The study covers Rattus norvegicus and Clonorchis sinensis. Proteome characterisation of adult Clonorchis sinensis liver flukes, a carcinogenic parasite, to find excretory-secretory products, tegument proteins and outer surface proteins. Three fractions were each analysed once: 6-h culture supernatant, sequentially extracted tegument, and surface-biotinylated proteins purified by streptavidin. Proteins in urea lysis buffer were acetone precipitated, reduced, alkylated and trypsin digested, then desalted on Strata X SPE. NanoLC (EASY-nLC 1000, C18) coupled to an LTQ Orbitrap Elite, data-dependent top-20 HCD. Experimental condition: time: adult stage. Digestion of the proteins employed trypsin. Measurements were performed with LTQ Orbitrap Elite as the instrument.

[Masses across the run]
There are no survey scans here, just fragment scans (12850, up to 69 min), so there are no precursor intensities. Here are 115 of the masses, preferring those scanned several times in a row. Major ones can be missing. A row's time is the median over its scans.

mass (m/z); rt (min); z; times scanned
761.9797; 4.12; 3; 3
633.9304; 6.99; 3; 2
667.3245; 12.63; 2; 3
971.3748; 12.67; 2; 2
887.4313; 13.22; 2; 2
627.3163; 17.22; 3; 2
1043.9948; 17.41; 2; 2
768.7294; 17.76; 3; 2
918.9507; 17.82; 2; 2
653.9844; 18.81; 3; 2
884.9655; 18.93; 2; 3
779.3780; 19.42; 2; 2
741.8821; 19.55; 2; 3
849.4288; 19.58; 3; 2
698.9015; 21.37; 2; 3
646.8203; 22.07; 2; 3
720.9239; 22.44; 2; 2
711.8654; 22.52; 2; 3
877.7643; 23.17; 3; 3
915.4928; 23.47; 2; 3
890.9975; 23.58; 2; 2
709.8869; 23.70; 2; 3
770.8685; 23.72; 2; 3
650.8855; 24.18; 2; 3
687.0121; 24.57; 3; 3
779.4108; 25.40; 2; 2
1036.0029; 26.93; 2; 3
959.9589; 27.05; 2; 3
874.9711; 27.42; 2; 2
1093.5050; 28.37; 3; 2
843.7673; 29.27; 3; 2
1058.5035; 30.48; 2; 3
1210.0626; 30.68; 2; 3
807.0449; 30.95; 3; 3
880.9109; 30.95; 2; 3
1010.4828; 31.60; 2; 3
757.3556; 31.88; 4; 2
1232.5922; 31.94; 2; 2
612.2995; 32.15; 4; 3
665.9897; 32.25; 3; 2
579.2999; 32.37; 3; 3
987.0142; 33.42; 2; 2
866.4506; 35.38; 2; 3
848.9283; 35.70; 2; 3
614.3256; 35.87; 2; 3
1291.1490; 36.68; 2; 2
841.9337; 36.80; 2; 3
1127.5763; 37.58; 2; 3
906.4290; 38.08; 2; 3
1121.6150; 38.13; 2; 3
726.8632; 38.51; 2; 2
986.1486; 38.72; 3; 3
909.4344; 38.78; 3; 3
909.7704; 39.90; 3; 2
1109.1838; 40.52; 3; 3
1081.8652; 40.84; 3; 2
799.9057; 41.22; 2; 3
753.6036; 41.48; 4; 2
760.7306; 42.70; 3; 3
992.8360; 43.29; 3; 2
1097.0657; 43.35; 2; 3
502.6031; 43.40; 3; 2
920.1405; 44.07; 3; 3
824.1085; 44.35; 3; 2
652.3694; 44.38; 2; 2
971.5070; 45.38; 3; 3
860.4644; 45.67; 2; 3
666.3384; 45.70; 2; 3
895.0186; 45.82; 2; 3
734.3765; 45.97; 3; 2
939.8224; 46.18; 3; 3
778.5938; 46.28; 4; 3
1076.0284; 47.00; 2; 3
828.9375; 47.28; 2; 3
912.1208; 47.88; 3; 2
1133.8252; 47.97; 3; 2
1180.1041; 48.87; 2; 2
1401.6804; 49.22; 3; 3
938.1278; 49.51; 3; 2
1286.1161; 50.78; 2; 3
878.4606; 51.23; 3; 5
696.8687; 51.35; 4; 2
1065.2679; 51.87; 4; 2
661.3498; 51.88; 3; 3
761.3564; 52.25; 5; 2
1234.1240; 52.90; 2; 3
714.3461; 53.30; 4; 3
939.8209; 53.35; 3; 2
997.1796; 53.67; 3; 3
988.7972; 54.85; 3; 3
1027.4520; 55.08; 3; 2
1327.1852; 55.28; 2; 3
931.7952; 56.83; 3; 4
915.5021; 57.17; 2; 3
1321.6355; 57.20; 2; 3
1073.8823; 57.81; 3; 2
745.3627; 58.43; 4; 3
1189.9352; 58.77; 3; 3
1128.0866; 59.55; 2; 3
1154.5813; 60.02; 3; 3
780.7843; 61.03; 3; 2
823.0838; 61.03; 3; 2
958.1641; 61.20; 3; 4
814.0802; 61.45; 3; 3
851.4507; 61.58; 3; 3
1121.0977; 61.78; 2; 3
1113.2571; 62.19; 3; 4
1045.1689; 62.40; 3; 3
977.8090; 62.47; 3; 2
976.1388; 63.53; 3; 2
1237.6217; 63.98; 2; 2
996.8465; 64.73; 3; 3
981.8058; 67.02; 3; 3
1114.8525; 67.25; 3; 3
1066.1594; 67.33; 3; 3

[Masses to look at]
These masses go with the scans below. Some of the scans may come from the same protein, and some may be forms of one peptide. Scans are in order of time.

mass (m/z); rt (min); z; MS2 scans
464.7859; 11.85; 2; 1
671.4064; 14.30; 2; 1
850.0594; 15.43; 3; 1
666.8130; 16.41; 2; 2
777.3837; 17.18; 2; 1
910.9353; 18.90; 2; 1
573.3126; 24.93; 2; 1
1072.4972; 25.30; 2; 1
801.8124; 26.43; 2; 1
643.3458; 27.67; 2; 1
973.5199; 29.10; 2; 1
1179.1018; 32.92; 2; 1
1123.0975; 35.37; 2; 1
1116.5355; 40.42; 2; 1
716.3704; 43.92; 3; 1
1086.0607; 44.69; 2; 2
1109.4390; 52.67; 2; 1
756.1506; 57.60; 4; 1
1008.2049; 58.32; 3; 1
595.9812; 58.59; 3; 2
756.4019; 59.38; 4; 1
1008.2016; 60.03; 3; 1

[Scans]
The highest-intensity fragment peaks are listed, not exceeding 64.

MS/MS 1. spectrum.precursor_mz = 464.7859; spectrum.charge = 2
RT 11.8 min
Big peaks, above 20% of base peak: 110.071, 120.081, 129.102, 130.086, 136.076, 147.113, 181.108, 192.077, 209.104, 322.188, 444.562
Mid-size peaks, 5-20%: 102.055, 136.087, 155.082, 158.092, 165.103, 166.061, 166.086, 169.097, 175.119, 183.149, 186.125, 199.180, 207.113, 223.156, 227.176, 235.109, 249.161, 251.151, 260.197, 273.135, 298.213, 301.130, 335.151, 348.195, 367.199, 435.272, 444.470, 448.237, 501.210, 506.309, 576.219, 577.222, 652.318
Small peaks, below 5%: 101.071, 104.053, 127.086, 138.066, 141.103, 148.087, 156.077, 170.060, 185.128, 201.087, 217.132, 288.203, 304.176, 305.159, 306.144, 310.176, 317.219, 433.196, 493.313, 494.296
Marked peaks:
y1	147.113
y2	260.197
y4	494.296
b2	209.104
b3	322.188
b4	435.272
b5	506.309
y1-H2O	129.102
y1-NH3	130.086
b3-H2O	304.176
a2	181.108
internal-IA	185.128
internal-LI-CO	199.180
internal-AY-CO	207.113
internal-HL-CO	223.156
internal-LI	227.176
internal-AY	235.109
internal-HL	251.151
internal-LIA	298.213
immonium H	110.071
immonium Y	136.076
Assignment: AHLIAYLK (99%)

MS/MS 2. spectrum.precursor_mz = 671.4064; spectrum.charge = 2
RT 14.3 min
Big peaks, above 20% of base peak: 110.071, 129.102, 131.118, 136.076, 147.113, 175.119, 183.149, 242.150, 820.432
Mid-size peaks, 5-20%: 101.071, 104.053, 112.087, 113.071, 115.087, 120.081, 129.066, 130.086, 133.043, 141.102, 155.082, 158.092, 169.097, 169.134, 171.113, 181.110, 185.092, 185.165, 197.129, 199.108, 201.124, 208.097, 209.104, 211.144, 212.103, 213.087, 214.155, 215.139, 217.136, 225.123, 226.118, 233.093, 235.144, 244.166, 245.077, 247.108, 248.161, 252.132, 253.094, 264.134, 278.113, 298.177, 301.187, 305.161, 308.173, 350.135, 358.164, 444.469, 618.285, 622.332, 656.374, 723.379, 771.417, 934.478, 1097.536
Marked peaks:
y1	147.113
y2	248.161
b7	771.417
y1-H2O	129.102
y1-NH3	130.086
b2-NH3	211.144
Assignment: KVDEIVSPIITK (60%)
Looks chimeric with: IQYNPTATQFR [z=2] - y1 175.119, b2 242.150, y5 622.332, y6 723.379, y7 820.432, y8 934.478, y9 1097.536

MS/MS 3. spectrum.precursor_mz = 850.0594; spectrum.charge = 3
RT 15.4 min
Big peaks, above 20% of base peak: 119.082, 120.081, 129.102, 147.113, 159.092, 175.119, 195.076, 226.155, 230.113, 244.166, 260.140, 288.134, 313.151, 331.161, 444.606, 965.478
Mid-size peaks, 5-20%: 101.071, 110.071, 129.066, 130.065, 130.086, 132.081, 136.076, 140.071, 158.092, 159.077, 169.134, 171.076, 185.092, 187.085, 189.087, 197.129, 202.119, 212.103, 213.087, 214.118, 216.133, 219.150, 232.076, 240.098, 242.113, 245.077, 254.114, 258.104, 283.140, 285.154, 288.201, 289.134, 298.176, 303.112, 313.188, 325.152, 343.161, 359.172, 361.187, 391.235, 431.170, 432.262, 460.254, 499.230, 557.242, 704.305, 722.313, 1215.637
Marked peaks:
y1	147.113
y2	244.166
y3	391.235
y9	965.478
b2	230.113
b3	331.161
y1-H2O	129.102
y1-NH3	130.086
y2-H2O	226.155
b2-H2O	212.103
b2-NH3	213.087
b3-H2O	313.151
b4-H2O	499.230
a2	202.119
internal-PSG	242.113
internal-SKP	313.188
internal-PSGT	343.161
internal-TWA	359.172
immonium Q	101.071
immonium F	120.081
immonium W	159.092
Assignment: TQTWASTSSSDESSKPSGTMTFPK (90%)

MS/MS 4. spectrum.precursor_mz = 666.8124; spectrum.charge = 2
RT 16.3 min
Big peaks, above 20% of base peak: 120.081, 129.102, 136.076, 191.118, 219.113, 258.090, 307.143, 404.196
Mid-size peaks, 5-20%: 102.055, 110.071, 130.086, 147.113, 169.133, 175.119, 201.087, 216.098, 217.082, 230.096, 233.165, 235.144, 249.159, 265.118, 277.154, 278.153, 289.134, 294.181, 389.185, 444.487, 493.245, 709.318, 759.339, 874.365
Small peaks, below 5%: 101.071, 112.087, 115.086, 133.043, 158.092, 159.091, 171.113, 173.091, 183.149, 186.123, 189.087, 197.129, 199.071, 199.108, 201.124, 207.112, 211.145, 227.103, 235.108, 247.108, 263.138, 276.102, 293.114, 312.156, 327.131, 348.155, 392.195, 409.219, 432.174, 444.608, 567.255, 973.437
Marked peaks:
y1	147.113
y2	278.153
y4	493.245
y6	709.318
b2	219.113
b3	348.155
y1-H2O	129.102
y1-NH3	130.086
y3-NH3	389.185
a2	191.118
internal-SESQ	432.174
immonium Q	101.071
immonium E	102.055
immonium F	120.081
immonium Y	136.076
Assignment: FAEYLSESQMK (99%)

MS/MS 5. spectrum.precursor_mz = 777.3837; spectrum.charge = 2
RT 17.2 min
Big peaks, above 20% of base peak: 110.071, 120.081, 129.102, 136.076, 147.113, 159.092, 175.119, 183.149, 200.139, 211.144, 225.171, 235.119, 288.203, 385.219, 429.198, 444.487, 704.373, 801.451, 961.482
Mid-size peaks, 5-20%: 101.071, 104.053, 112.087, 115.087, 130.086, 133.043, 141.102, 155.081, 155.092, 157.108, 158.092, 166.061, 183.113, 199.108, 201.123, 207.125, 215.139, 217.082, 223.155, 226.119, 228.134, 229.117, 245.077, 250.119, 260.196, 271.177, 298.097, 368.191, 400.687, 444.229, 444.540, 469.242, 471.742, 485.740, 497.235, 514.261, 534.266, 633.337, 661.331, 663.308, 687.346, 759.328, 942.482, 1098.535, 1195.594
Marked peaks:
y1	175.119
y2	288.203
y7	801.451
y8	961.482
y9	1098.535
y10	1195.594
y1-H2O	157.108
y1-NH3	158.092
y2-NH3	271.177
b2-H2O	155.081
immonium H	110.071
immonium R-NH3	112.087
immonium C(cam)	133.043
immonium W	159.092
Assignment: ATWPHC(cam)PSISEIR (90%)

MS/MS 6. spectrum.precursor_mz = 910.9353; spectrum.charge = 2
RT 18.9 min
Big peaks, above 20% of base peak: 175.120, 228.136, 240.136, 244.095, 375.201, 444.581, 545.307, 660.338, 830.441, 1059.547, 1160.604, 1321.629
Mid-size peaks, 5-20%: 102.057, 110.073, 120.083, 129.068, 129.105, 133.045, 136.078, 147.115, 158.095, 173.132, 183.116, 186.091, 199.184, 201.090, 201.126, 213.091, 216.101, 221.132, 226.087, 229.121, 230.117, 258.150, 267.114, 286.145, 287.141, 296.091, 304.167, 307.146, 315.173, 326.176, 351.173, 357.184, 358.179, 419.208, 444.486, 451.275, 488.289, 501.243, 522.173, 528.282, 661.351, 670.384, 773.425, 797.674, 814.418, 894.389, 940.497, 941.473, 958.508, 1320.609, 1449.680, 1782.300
Marked peaks:
y1	175.120
y2	304.167
y3	375.201
y4	488.289
y5	545.307
y6	660.338
y7	773.425
y8	830.441
y9	958.508
y10	1059.547
y11	1160.604
y12	1320.609
y13	1449.680
b3	258.150
b5	501.243
y1-NH3	158.095
y2-NH3	287.141
y3-H2O	357.184
y3-NH3	358.179
y5-NH3	528.282
y9-H2O	940.497
y9-NH3	941.473
b3-H2O	240.136
internal-SL-CO	173.132
internal-SL-H2O	183.116
internal-QG	186.091
internal-AE	201.090
internal-SL	201.126
internal-NE-CO	216.101
internal-NE-H2O	226.087
internal-LN	228.136
internal-LD	229.121
internal-TQ	230.117
internal-NE	244.095
immonium E	102.057
immonium C(cam)	133.045
Assignment: GSLNEC(cam)TTQGLDGLAER (99%)

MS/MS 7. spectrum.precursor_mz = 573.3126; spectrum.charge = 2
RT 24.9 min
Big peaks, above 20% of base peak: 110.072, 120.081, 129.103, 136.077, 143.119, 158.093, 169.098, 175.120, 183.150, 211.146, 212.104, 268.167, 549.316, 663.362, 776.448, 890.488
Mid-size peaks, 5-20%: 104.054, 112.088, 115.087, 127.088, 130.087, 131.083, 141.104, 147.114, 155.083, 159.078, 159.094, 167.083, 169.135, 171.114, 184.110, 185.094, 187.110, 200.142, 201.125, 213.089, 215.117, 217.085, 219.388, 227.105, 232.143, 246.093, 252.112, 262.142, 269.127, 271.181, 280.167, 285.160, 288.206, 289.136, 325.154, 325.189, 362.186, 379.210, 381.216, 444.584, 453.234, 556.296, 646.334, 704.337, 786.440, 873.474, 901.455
Marked peaks:
y1	175.120
y2	232.143
y3	379.210
y5	549.316
y6	663.362
y7	776.448
y8	890.488
b2	159.078
y1-NH3	158.093
y2-NH3	215.117
y3-NH3	362.186
y6-NH3	646.334
y8-NH3	873.474
a2	131.083
internal-GPN	269.127
internal-LNG	285.160
internal-PNL	325.189
immonium R-NH3	112.088
immonium F	120.081
Assignment: TGPNLNGLFGR (99%)

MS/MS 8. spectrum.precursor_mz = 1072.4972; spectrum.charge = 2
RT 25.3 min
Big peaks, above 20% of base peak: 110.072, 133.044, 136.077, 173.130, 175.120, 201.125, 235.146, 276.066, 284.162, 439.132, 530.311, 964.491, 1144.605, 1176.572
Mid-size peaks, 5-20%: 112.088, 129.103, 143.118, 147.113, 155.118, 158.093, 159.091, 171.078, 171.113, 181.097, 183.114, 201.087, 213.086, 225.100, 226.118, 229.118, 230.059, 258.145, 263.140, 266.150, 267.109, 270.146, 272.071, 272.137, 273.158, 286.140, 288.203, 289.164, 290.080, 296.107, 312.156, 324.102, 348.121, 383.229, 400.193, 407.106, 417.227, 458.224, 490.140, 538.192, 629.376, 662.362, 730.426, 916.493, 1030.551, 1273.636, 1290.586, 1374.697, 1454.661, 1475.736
Marked peaks:
y1	175.120
y2	288.203
y5	662.362
y8	964.491
y10	1176.572
y12	1454.661
b2	201.125
y1-NH3	158.093
b2-H2O	183.114
b3-H2O	284.162
b4-H2O	383.229
a2	173.130
internal-C(cam)YN(deam)	439.132
immonium R-NH3	112.088
immonium C(cam)	133.044
immonium Y	136.077
immonium W	159.091
Assignment: LSTVEC(cam)YN(deam)PDSNTWTSIR (85%)

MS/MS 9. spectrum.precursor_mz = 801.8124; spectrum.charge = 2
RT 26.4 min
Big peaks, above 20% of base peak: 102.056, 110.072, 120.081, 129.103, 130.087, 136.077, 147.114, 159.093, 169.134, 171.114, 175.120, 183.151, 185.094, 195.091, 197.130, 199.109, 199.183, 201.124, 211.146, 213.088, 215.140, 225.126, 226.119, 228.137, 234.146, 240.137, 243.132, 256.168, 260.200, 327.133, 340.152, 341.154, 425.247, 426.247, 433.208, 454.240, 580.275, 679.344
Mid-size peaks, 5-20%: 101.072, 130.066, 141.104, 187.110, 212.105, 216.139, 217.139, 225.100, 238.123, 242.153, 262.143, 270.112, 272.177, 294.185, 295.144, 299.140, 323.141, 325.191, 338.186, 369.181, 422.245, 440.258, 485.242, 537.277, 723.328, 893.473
Marked peaks: nothing assigned
Assignment: unidentified

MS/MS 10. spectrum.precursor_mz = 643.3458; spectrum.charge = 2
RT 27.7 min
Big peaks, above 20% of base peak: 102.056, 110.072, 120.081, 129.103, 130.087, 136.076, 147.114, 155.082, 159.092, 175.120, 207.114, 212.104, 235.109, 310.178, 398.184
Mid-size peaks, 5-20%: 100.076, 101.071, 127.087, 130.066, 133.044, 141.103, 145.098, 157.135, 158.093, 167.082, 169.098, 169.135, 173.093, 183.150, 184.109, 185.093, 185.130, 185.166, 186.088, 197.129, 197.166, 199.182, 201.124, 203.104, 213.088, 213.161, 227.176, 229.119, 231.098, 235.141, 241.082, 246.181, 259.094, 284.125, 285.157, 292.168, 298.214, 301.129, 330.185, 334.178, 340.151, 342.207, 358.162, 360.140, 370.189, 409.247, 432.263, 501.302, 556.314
Marked peaks:
y1	147.114
y2	310.178
y3	409.247
y4	556.314
b2	173.093
y1-H2O	129.103
y1-NH3	130.087
y2-H2O	292.168
b2-H2O	155.082
b3-H2O	284.125
a2	145.098
internal-SFV	334.178
internal-EEV-H2O	340.151
internal-EVL	342.207
internal-EEV	358.162
internal-TEE	360.140
immonium E	102.056
immonium F	120.081
immonium Y	136.076
Assignment: ATEEVLSFVYK (99%)

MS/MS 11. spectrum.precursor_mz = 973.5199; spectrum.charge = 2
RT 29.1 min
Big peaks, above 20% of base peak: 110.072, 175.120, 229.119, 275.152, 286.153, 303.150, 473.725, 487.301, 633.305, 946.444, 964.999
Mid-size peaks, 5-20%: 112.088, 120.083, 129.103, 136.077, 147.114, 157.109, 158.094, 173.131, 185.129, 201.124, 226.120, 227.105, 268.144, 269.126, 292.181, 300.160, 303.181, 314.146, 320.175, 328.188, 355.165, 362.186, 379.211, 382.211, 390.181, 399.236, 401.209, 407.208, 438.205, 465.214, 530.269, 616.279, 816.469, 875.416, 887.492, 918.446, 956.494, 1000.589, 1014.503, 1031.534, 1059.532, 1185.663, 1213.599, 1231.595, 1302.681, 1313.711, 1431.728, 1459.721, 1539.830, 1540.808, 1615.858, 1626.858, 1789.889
Marked peaks:
y1	175.120
y2	303.181
y4	487.301
y7	816.469
y8	887.492
y9	1000.589
y11	1185.663
y12	1313.711
y14	1539.830
y15	1626.858
y16	1789.889
b2	320.175
b3	407.208
b5	633.305
b7	875.416
b8	946.444
b8++	473.725
b9	1059.532
b9++	530.269
b11	1231.595
b13	1459.721
y1-H2O	157.109
y1-NH3	158.094
y2-NH3	286.153
y3-NH3	399.236
b2-NH3	303.150
b3-NH3	390.181
b5-NH3	616.279
b8-NH3++	465.214
b11-H2O	1213.599
a2	292.181
a3	379.211
a8	918.446
a9	1031.534
a13	1431.728
prec-NH3++	964.999
internal-TV-CO	173.131
internal-AI	185.129
internal-TV	201.124
internal-PE	227.105
internal-VE	229.119
internal-VEA	300.160
internal-QNA	314.146
internal-PEQ	355.165
internal-ATVE	401.209
immonium R-NH3	112.088
immonium Y	136.077
Assignment: RYSPEQNAIATVEALQR (99%)

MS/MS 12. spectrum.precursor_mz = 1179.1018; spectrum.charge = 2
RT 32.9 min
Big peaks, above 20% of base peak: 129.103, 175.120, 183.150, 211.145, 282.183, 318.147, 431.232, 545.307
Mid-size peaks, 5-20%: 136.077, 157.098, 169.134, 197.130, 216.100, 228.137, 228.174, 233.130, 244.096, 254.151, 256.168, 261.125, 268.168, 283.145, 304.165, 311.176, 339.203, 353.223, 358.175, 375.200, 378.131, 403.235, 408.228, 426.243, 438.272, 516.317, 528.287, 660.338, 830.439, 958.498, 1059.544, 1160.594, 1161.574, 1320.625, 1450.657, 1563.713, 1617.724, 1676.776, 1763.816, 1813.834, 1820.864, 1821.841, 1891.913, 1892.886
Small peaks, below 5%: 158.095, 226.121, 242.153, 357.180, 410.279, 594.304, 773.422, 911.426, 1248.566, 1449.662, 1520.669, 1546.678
Against scan 6, this peptide measures about 536.33 Da heavier. Recurring here: that scan's y6, y7, y8, y9, y10, y11, y12 and y13.
Marked peaks:
y1	175.120
y2	304.165
y3	375.200
y5	545.307
y6	660.338
y7	773.422
y8	830.439
y9	958.498
y10	1059.544
y11	1160.594
y12	1320.625
y13	1449.662
y14	1563.713
y15	1676.776
y16	1763.816
y17	1820.864
y18	1891.913
b2	157.098
b3	256.168
b4	353.223
y1-NH3	158.095
y3-NH3	358.175
y5-NH3	528.287
y14-NH3	1546.678
a2	129.103
a3	228.174
internal-VP-CO	169.134
internal-PL-CO	183.150
internal-VP	197.130
internal-PL	211.145
internal-AGS	216.100
internal-LN	228.137
internal-LAG	242.153
internal-NE	244.096
internal-PLA	282.183
internal-PLAG	339.203
internal-LNE	357.180
y13 iso1	1450.657
Assignment: GVVPLAGSLNEC(cam)TTQGLDGLAER (99%)

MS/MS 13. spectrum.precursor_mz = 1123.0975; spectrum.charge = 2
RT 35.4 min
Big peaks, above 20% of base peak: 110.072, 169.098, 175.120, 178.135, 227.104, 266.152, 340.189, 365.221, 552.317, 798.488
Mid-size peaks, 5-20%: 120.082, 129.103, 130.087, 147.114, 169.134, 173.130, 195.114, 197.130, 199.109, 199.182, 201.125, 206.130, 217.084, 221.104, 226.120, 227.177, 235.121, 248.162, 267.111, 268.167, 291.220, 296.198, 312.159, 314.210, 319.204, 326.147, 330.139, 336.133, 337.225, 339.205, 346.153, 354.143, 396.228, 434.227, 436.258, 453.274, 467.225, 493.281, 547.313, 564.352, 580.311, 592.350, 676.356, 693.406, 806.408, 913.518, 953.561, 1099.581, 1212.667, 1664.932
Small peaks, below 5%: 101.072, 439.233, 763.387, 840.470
Marked peaks:
y1	147.114
y2	248.162
y4	434.227
y5	547.313
y6	676.356
y7	763.387
b2	201.125
y1-H2O	129.103
y1-NH3	130.087
a2	173.130
immonium Q	101.072
immonium F	120.082
Assignment: TVPPAVAGVTFLSGGQSELDATK (90%)
Looks chimeric with: LLSEHPELLLADDPVATAALR [z=2] - y1 175.120, b2 227.177, b3 314.210, b5 580.311, y8 798.488, b7 806.408, y9 913.518, y11 1099.581, y12 1212.667, y16 1664.932

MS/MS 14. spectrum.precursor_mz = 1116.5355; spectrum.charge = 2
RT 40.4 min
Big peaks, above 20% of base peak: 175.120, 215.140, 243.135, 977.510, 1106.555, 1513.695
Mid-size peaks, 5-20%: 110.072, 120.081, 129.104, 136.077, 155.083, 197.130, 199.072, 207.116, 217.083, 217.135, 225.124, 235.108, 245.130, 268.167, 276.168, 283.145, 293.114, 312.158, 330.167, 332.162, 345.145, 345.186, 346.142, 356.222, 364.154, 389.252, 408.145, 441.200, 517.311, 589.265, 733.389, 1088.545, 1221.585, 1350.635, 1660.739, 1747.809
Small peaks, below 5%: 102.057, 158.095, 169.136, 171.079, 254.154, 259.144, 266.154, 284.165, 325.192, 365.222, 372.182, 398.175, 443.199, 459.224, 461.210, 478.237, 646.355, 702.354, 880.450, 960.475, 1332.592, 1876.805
Marked peaks:
y1	175.120
y2	276.168
y3	389.252
y4	517.311
y5	646.355
y6	733.389
y7	880.450
y8	977.510
y9	1106.555
y10	1221.585
y11	1350.635
y12	1513.695
y13	1660.739
y14	1747.809
y15	1876.805
b2	243.135
b3	356.222
y1-NH3	158.095
y2-NH3	259.144
y8-NH3	960.475
y9-H2O	1088.545
y11-H2O	1332.592
b2-H2O	225.124
a2	215.140
internal-ES-H2O	199.072
internal-SF-CO	207.116
internal-ES	217.083
internal-PF-CO	217.135
internal-SF	235.108
internal-PF	245.130
internal-YE	293.114
internal-IES-H2O	312.158
internal-IES	330.167
internal-PFS	332.162
internal-SEQ	345.145
internal-ESF-H2O	346.142
internal-ESF	364.154
internal-SFY	398.175
internal-YED	408.145
internal-PFSEQ	589.265
internal-PFSEQI	702.354
immonium E	102.057
immonium F	120.081
immonium Y	136.077
Assignment: LEIESFYEDEPFSEQITR (99%)

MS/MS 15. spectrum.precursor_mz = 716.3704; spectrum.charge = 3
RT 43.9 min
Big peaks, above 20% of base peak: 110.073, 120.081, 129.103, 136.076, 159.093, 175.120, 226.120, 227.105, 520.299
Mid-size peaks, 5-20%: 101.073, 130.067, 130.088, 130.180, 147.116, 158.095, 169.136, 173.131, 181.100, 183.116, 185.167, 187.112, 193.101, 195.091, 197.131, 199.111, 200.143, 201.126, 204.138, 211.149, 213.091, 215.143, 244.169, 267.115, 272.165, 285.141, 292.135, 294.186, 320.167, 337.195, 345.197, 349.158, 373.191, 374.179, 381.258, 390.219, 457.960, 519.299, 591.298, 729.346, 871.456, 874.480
Marked peaks: nothing assigned
Assignment: no peptide assigned

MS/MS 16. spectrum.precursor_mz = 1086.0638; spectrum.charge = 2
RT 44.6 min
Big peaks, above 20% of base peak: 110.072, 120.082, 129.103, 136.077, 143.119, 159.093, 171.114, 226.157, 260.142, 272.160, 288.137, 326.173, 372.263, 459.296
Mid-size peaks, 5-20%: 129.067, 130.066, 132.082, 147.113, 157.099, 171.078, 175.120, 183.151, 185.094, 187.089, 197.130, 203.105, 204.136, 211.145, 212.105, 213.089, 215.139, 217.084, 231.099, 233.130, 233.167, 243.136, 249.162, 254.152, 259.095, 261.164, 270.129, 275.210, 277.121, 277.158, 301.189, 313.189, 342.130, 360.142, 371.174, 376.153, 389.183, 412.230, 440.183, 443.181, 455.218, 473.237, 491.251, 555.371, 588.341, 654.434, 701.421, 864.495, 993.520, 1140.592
Marked peaks:
y1	147.113
y2	275.210
y3	372.263
y4	459.296
y5	588.341
y6	701.421
y7	864.495
y8	993.520
y9	1140.592
b2	171.114
b3	272.160
y1-H2O	129.103
b3-H2O	254.152
a2	143.119
internal-SPK	313.189
internal-TEE-H2O	342.130
internal-TEE	360.142
internal-TWT-H2O	371.174
internal-TWT	389.183
internal-FEY	440.183
internal-ETLF	491.251
immonium F	120.082
immonium Y	136.077
immonium W	159.093
Assignment: GITWTEETLFEYLESPKK (99%)

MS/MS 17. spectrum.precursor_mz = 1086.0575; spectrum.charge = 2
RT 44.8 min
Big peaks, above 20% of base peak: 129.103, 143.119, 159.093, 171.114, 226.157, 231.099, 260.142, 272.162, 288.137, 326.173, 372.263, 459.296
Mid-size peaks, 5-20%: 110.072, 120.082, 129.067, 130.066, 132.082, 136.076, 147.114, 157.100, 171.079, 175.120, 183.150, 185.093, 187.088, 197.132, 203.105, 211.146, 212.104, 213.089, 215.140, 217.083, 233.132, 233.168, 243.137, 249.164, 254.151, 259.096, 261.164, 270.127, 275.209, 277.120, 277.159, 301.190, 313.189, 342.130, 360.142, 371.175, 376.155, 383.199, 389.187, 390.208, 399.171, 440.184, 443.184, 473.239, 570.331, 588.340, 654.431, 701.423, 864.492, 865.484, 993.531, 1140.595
Same precursor as scan 16 and at about the same time. Shared peaks include that scan's y2, y3, y4, y5, y6, y7, y8 and y9.
Marked peaks:
y1	147.114
y2	275.209
y3	372.263
y4	459.296
y5	588.340
y6	701.423
y7	864.492
y8	993.531
y9	1140.595
b2	171.114
b3	272.162
y1-H2O	129.103
y5-H2O	570.331
b3-H2O	254.151
a2	143.119
internal-SP-CO	157.100
internal-SP	185.093
internal-IT-H2O	197.132
internal-TE-CO	203.105
internal-TE-H2O	213.089
internal-IT	215.140
internal-ES	217.083
internal-PK	226.157
internal-TE	231.099
internal-LE	243.137
internal-EE	259.096
internal-TW-CO	260.142
internal-TW-H2O	270.127
internal-FE	277.120
internal-YL	277.159
internal-TW	288.137
internal-SPK	313.189
internal-TEE-H2O	342.130
internal-TEE	360.142
internal-TWT-H2O	371.175
internal-TWT	389.187
internal-LFE	390.208
internal-FEY	440.184
immonium F	120.082
immonium Y	136.076
immonium W	159.093
Assignment: GITWTEETLFEYLESPKK (99%)

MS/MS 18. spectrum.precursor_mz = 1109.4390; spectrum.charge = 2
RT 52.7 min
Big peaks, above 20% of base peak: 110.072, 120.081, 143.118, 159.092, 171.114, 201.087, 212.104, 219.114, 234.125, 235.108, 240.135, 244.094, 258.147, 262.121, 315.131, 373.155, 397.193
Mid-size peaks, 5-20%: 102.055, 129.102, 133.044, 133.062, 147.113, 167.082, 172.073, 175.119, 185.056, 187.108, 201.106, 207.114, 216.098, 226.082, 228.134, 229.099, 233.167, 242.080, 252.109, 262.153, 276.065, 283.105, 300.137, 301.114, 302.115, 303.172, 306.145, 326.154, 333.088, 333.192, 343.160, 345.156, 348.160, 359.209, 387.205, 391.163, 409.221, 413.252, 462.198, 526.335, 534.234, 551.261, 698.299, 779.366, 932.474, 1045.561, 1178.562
Marked peaks:
y1	147.113
y2	333.192
b2	276.065
b3	333.088
y1-H2O	129.102
immonium F	120.081
immonium C(cam)	133.044
immonium W	159.092
Assignment: DC(cam)GDGC(cam)DGGFPPMAWDFWK (60%)

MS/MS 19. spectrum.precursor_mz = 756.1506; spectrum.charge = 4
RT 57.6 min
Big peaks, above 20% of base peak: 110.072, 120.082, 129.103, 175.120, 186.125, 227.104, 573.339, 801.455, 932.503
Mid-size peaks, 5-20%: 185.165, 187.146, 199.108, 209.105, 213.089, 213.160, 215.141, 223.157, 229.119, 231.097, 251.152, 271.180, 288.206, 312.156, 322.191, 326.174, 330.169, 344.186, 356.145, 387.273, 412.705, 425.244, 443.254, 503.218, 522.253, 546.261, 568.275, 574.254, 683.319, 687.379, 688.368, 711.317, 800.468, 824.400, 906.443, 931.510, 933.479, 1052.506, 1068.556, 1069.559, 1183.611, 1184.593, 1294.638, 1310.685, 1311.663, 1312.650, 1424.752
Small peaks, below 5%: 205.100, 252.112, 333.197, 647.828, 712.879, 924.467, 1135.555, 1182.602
Marked peaks:
y1	175.120
y2	288.206
y3	387.273
y5	573.339
y6	687.379
y6++	344.186
y7	800.468
y8	931.510
y9	1068.556
y10	1182.602
y11	1310.685
b2	205.100
b3	333.197
b8	906.443
b9++	522.253
y2-NH3	271.180
internal-VET-H2O	312.156
internal-AHL	322.191
internal-VET	330.169
internal-PEE	356.145
internal-LVET	443.254
internal-PEEF	503.218
internal-PEEFA	574.254
internal-PEEFAH	711.317
immonium H	110.072
immonium F	120.082
Assignment: FGKPEEFAHLVETIIQNHMLNGEVIR (99%)

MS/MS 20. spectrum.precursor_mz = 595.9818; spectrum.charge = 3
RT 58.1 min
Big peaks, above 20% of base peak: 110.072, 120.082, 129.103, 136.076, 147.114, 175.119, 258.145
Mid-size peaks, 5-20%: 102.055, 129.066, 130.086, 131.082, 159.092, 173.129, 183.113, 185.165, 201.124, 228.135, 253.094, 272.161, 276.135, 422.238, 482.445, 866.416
Marked peaks: nothing assigned
Assignment: none found

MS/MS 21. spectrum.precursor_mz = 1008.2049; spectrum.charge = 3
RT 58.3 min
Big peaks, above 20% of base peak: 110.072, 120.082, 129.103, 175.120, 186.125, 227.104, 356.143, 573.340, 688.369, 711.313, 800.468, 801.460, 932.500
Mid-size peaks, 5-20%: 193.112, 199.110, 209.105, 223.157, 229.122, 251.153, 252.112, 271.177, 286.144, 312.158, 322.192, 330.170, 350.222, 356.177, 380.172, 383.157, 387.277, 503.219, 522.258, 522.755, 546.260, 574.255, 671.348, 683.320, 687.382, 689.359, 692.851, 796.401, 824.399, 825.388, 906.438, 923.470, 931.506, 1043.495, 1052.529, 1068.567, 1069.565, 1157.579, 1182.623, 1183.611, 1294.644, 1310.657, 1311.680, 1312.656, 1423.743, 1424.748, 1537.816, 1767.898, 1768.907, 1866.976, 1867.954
Against scan 19, this peptide measures about 1.02 Da heavier. Shared peaks include that scan's b8, b9++, y1, y3 and y5. Moved by the same mass: that scan's y9 to 1069.565, y10 to 1183.611, y11 to 1311.680.
Marked peaks:
y1	175.120
y3	387.277
y5	573.340
y6	688.369
y7	801.460
y8	932.500
y9	1069.565
y10	1183.611
y11	1311.680
y12	1424.748
y13	1537.816
y15	1767.898
y16	1866.976
b8	906.438
b9	1043.495
b9++	522.258
b12++	692.851
y2-NH3	271.177
y6-NH3	671.348
y9-NH3	1052.529
y11-NH3	1294.644
internal-LN(deam)G	286.144
internal-VET-H2O	312.158
internal-AHL	322.192
internal-VET	330.170
internal-HLV	350.222
internal-FAH	356.177
internal-QNH	380.172
internal-PEEF	503.219
internal-PEEFA	574.255
internal-PEEFAH	711.313
immonium H	110.072
immonium F	120.082
b9++ iso1	522.755
y15 iso1	1768.907
Assignment: FGKPEEFAHLVETIIQNHMLN(deam)GEVIR (98%)

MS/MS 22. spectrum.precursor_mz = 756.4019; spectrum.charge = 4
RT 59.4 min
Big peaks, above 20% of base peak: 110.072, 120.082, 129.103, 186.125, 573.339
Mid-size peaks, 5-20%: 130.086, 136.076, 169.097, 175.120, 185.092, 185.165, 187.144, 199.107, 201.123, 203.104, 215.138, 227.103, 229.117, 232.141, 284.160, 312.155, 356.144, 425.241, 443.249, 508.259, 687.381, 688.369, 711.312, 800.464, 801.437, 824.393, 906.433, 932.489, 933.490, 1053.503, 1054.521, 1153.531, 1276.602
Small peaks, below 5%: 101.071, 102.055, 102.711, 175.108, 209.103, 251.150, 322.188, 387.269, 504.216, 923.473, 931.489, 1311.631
The same neutral mass as scan 21, in a different charge state. The peaks in common include scan 21's b8, y1, y3, y5, y6 and y8.
Marked peaks:
y1	175.120
y3	387.269
y5	573.339
y6	688.369
y7	801.437
y8	932.489
y11	1311.631
b8	906.433
internal-AHL	322.188
internal-PEE	356.144
internal-LVET	443.249
internal-PEEFAH	711.312
immonium Q	101.071
immonium E	102.055
immonium H	110.072
immonium F	120.082
y8 iso1	933.490
Assignment: FGKPEEFAHLVETIIQNHMLN(deam)GEVIR (80%)

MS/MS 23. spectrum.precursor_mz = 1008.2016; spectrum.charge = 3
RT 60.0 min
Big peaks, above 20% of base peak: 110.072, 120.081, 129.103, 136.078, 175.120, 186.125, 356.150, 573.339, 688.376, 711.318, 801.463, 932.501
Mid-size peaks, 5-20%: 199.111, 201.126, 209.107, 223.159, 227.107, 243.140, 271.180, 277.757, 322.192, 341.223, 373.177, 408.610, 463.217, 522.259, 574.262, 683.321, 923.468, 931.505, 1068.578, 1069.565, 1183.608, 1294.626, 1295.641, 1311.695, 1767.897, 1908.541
The same precursor as scan 21, but 2 min later. The peaks in common include that scan's b9++, y1, y5, y6, y7, y8, y9 and y10.
Marked peaks:
y1	175.120
y5	573.339
y6	688.376
y7	801.463
y8	932.501
y9	1069.565
y10	1183.608
b9++	522.259
y2-NH3	271.180
y11-NH3	1294.626
internal-GK	186.125
internal-PE-CO	199.111
internal-AH	209.107
internal-PE	227.107
internal-AHL	322.192
internal-PEE	356.150
internal-PEEFA	574.262
internal-PEEFAH	711.318
immonium H	110.072
immonium F	120.081
Assignment: FGKPEEFAHLVETIIQNHMLN(deam)GEVIR (90%)

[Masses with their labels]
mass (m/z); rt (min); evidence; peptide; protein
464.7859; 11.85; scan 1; AHLIAYLK; Cytochrome c (G7Y2H8)
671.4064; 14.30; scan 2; KVDEIVSPIITK (uncertain); Endoplasmic reticulum chaperone BIP (A0A8T1MEB5), if the peptide is right
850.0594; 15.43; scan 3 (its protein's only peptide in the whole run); TQTWASTSSSDESSKPSGTMTFPK; Kelch-like protein 12 (A0A8T1MZ63) (rests on one peptide)
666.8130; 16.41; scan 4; FAEYLSESQMK; Fructose-bisphosphate aldolase (G7YM44)
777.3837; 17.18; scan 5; ATWPHC(cam)PSISEIR; Cathepsin B-like cysteine proteinase (A0A8T1MYE0)
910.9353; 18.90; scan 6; GSLNEC(cam)TTQGLDGLAER; Fructose-bisphosphate aldolase (G7YM44)
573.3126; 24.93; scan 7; TGPNLNGLFGR; Cytochrome c (G7Y2H8)
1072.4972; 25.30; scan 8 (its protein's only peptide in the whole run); LSTVEC(cam)YN(deam)PDSNTWTSIR; Kelch-like protein 12 (A0A8T1MZ63) (rests on one peptide)
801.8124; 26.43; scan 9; unlabelled; -
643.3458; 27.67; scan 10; ATEEVLSFVYK; Fructose-bisphosphate aldolase (G7YM44)
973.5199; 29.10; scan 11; RYSPEQNAIATVEALQR; Fructose-bisphosphate aldolase (G7YM44)
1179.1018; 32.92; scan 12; GVVPLAGSLNEC(cam)TTQGLDGLAER; Fructose-bisphosphate aldolase (G7YM44)
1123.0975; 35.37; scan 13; TVPPAVAGVTFLSGGQSELDATK; Fructose-bisphosphate aldolase (G7YM44)
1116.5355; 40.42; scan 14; LEIESFYEDEPFSEQITR; Endoplasmic reticulum chaperone BIP (A0A8T1MEB5)
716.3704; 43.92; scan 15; unlabelled; -
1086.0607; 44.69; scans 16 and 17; GITWTEETLFEYLESPKK; a variant or close relative of Cytochrome c (G7Y2H8)
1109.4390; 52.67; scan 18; DC(cam)GDGC(cam)DGGFPPMAWDFWK (uncertain); Cathepsin B-like cysteine proteinase (A0A8T1MYE0), if the peptide is right
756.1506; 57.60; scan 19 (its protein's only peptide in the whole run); FGKPEEFAHLVETIIQNHMLNGEVIR; 3-hydroxyacyl-CoA dehydrogenase / 3-hydroxy-2-methylbutyryl-CoA dehydrogenase (G7YLS5) (rests on one peptide)
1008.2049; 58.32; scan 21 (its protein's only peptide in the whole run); FGKPEEFAHLVETIIQNHMLN(deam)GEVIR; 3-hydroxyacyl-CoA dehydrogenase / 3-hydroxy-2-methylbutyryl-CoA dehydrogenase (G7YLS5) (rests on one peptide)
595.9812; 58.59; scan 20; unlabelled; -
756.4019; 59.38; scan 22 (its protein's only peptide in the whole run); FGKPEEFAHLVETIIQNHMLN(deam)GEVIR (uncertain); 3-hydroxyacyl-CoA dehydrogenase / 3-hydroxy-2-methylbutyryl-CoA dehydrogenase (G7YLS5), if the peptide is right (rests on one peptide)
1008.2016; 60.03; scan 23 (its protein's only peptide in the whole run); FGKPEEFAHLVETIIQNHMLN(deam)GEVIR; 3-hydroxyacyl-CoA dehydrogenase / 3-hydroxy-2-methylbutyryl-CoA dehydrogenase (G7YLS5) (rests on one peptide)

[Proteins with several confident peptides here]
- Scans 1, 7, 16 and 17: 3 peptides of Cytochrome c (CLF_100019, G7Y2H8) or of its close relatives.
- Scans 3 and 8: 2 peptides of Kelch-like protein 12 (CSKR_107200, A0A8T1MZ63). These scans cover residues 452-475 and 598-615 of its 731 residues.
- Scans 4, 6, 10, 11, 12 and 13: 6 peptides of Fructose-bisphosphate aldolase (CLF_111921, G7YM44). These scans cover residues 514-524, 622-644, 715-725 and 753-792 of its 873 residues.